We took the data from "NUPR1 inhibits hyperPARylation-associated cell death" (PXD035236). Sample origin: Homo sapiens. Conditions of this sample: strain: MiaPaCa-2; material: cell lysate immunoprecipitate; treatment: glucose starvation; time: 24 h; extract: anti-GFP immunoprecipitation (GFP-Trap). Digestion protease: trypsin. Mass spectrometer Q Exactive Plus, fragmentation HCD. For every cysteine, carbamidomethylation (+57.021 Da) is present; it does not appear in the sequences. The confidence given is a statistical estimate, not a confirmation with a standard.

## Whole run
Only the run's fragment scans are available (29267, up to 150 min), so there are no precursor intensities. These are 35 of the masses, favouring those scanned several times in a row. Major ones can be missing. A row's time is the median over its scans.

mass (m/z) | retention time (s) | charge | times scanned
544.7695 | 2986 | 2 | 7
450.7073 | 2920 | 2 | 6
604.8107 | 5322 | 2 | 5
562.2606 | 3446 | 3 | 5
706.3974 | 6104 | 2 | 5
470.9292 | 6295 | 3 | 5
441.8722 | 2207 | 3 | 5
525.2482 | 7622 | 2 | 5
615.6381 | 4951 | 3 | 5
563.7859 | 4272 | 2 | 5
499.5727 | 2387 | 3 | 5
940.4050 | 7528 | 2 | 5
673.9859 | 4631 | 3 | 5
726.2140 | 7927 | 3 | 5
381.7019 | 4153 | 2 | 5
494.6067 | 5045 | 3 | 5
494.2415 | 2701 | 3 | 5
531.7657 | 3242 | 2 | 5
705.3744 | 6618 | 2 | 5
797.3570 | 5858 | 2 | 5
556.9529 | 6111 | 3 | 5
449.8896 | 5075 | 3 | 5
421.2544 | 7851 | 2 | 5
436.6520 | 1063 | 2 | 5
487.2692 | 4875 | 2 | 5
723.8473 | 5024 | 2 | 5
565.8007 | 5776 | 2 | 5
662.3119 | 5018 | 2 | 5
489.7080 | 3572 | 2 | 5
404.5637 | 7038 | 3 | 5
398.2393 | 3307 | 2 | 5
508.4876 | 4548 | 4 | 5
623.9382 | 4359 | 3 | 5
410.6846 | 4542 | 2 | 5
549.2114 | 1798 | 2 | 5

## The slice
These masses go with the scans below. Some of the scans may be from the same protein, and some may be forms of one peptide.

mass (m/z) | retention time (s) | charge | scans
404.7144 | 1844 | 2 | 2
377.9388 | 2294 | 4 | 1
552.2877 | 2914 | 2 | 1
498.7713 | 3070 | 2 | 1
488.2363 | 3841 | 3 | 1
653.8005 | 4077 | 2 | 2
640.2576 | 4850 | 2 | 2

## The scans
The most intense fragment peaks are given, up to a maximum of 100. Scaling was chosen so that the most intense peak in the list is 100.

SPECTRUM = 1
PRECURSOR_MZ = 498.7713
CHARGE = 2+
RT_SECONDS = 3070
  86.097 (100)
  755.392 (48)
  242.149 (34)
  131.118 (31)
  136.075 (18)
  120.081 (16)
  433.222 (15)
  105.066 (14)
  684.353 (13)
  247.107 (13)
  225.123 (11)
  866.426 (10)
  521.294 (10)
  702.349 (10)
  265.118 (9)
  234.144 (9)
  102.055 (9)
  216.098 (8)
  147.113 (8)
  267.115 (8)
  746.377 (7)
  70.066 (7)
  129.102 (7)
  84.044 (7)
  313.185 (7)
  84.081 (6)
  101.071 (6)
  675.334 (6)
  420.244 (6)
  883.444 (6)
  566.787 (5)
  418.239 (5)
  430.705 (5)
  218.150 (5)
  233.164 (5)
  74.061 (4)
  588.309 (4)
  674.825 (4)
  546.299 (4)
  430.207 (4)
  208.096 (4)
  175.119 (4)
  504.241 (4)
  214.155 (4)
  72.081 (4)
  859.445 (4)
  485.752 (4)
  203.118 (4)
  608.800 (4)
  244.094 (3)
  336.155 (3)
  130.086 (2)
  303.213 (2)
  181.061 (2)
Fragment matches: 72.081 is imm(V), 74.061 is imm(T), 84.044 is imm(Q-17), 84.081 is imm(K-17), 86.097 is imm(L/I), 101.071 is imm(Q), 129.102 is y1-18, 130.086 is y1-17, 136.075 is imm(Y), 147.113 is y1, 214.155 is a2, 225.123 is b2-17, 234.144 is y2, 242.149 is b2, 247.107 is internal-YT-18, 265.118 is internal-YT, 313.185 is b3, 336.155 is internal-AYT, 420.244 is y4, 433.222 is y8-18(2+), 521.294 is y5, 684.353 is y6, 746.377 is b7-17, 755.392 is y7, 866.426 is y8-17, 883.444 is y8
Call: LQAYTSVSK
Match probability: 0.99
Not ruled out: none in contention
Protein: Nck-associated protein 1 (NCKAP1, Q9Y2A7)

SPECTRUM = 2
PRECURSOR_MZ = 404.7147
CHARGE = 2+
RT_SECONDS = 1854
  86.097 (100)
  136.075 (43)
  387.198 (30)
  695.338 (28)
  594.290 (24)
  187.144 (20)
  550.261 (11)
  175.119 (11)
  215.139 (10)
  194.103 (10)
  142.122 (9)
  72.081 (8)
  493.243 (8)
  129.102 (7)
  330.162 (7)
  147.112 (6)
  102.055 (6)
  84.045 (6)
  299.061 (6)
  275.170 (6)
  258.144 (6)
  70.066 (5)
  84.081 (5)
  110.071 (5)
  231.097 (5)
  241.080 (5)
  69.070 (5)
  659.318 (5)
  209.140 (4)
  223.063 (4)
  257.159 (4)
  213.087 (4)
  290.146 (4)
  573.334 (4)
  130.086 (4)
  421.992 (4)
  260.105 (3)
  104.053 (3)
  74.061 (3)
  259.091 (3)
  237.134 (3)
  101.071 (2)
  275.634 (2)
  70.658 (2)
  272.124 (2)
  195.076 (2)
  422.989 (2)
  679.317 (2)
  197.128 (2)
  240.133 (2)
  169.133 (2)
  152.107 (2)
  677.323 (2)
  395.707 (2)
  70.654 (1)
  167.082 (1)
Fragment matches: 74.061 is imm(T), 84.045 is imm(Q-17), 84.081 is imm(K-17), 86.097 is imm(L/I), 101.071 is imm(Q), 104.053 is imm(M), 129.102 is y1-18, 130.086 is y1-17, 147.112 is y1, 187.144 is a2, 197.128 is b2-18, 215.139 is b2, 257.159 is y2-18, 258.144 is y2-17, 260.105 is internal-MQ, 275.170 is y2, 395.707 is p-18(2+), 493.243 is y4, 594.290 is y5, 677.323 is y6-18, 695.338 is y6
Call: ITTSMQK
Match probability: 0.98
Not ruled out: none in contention
Protein: Cullin-2 (CUL2, Q13617)

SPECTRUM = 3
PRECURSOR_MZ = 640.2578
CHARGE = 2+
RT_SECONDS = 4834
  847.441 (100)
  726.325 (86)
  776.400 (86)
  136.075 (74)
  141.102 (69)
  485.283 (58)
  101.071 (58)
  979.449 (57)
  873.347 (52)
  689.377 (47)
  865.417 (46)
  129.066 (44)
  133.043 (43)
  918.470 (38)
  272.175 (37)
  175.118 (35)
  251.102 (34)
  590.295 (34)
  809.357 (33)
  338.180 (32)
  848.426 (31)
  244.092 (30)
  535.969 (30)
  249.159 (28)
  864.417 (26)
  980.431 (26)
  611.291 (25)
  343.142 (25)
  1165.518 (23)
Fragment matches: 101.071 is a2, 129.066 is b2, 133.043 is imm(C(cam)), 136.075 is imm(Y), 175.118 is y1, 244.092 is b3, 338.180 is y2, 611.291 is y4, 726.325 is y5, 809.357 is y6-64, 873.347 is y6
Call: GADYM[Oxidation]DCLYR
Match probability: 0.99
Not ruled out: none in contention
Protein: Cullin-2 (CUL2, Q13617)

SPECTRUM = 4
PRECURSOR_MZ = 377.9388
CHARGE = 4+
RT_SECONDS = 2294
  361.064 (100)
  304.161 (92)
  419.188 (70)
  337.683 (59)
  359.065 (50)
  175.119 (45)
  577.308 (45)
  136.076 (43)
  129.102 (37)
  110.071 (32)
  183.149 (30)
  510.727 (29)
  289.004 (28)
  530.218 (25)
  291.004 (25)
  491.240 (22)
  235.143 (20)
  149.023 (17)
Fragment matches: 110.071 is imm(H), 175.119 is y1, 304.161 is y2, 337.683 is b6(2+), 419.188 is y3, 530.218 is y4-18, 577.308 is b5
Call: KPDHVPISSEDER
Match probability: 0.90
Not ruled out: none in contention
Protein: Ubiquitin-like modifier-activating enzyme 6 (UBA6, A0AVT1)

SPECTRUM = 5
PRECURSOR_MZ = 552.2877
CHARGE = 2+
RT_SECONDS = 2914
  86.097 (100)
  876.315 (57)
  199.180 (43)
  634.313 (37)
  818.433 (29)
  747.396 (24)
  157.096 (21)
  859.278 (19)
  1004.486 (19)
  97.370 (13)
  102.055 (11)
Fragment matches: 86.097 is imm(L/I), 102.055 is imm(E), 157.096 is b2, 634.313 is y5, 747.396 is y6, 818.433 is y7
Call: VGEAIETTQR
Match probability: 0.99
Not ruled out: none in contention
Protein: Ran-binding protein 10 (RANBP10, Q6VN20)

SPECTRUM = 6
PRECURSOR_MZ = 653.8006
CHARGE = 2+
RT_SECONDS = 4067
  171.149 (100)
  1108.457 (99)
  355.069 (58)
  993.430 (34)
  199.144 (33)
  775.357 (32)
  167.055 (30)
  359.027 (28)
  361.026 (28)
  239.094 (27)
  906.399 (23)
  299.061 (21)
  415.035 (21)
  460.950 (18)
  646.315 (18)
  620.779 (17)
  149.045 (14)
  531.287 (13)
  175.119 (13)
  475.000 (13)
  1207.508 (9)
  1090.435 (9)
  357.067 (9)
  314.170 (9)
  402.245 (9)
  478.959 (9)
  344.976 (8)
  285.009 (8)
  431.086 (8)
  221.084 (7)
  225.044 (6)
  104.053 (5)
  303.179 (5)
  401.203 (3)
Fragment matches: 104.053 is imm(M), 171.149 is a2, 175.119 is y1, 199.144 is b2, 303.179 is y2, 314.170 is b3, 401.203 is b4, 402.245 is y3, 531.287 is y4, 646.315 is y5, 775.357 is y6, 906.399 is y7, 993.430 is y8, 1108.457 is y9
Call: VVDSMEDEVQR
Match probability: 0.99
Not ruled out: none in contention
Protein: Phenylalanine--tRNA ligase alpha subunit (FARSA, Q9Y285)

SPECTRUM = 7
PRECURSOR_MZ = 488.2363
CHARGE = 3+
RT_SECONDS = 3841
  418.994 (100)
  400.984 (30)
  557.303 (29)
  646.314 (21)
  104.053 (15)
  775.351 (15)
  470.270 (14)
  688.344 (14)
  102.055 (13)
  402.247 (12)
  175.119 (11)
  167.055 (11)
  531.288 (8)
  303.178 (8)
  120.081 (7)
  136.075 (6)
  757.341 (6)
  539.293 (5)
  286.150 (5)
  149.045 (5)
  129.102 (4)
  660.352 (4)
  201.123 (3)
Relative to scan 6, this peptide measures about 156.10 Da heavier. Recurring here: that scan's y1, y2, y3, y4, y5 and y6. Moved by the same mass: that scan's b3 to 470.270 (b4 here), b4 to 557.303 (b5 here).
Fragment matches: 102.055 is imm(E), 104.053 is imm(M), 120.081 is b2-17(2+), 175.119 is y1, 286.150 is y2-17, 303.178 is y2, 402.247 is y3, 470.270 is b4, 531.288 is y4, 539.293 is b5-18, 557.303 is b5, 646.314 is y5, 660.352 is a6, 688.344 is b6, 757.341 is y6-18, 775.351 is y6
Call: RVVDSMEDEVQR
Match probability: 0.99
Not ruled out: none in contention
Protein: Phenylalanine--tRNA ligase alpha subunit (FARSA, Q9Y285)

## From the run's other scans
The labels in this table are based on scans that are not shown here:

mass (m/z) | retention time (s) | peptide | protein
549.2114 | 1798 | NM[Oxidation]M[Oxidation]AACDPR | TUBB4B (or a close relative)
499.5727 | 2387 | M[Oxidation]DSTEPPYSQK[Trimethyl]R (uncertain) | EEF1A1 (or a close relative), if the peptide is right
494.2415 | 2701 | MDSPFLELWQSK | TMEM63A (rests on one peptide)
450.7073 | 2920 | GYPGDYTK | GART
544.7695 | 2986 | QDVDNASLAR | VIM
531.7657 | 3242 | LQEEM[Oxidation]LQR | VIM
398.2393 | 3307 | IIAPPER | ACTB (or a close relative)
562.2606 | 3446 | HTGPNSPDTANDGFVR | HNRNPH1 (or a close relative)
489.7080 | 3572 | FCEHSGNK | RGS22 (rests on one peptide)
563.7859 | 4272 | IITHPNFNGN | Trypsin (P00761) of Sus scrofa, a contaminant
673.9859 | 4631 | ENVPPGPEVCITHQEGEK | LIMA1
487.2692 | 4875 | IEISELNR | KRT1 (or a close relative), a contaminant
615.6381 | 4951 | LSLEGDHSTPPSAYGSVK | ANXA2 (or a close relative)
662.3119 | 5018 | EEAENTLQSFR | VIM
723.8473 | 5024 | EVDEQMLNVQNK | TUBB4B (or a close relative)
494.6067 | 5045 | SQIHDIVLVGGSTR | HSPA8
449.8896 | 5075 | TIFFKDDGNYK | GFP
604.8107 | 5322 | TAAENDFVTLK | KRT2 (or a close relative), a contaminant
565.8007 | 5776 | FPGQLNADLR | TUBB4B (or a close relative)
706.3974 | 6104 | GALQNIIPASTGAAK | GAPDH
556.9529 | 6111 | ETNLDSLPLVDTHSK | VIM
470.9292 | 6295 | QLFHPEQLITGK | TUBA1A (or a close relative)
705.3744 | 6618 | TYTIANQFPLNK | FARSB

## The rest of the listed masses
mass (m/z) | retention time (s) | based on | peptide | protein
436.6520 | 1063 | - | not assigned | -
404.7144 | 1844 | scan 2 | ITTSMQK | CUL2
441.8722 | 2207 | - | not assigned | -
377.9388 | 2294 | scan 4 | KPDHVPISSEDER | UBA6
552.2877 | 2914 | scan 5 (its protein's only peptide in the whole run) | VGEAIETTQR | RANBP10 (rests on one peptide)
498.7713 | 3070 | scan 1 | LQAYTSVSK | NCKAP1
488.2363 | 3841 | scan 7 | RVVDSMEDEVQR | FARSA
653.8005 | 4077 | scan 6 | VVDSMEDEVQR | FARSA
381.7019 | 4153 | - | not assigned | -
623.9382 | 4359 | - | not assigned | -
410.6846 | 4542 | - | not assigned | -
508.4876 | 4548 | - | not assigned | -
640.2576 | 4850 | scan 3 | GADYM[Oxidation]DCLYR | CUL2
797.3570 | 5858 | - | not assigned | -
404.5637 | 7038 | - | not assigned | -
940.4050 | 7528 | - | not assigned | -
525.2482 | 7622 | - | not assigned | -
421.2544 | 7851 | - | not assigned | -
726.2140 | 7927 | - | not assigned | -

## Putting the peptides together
- Scans 2 and 3: 2 peptides of Cullin-2 (CUL2, Q13617). These scans cover residues 97-106 and 653-659 of its 745 residues.
- Scans 6 and 7: 2 peptides of Phenylalanine--tRNA ligase alpha subunit (FARSA, Q9Y285). These scans cover residues 127-138 of its 508 residues.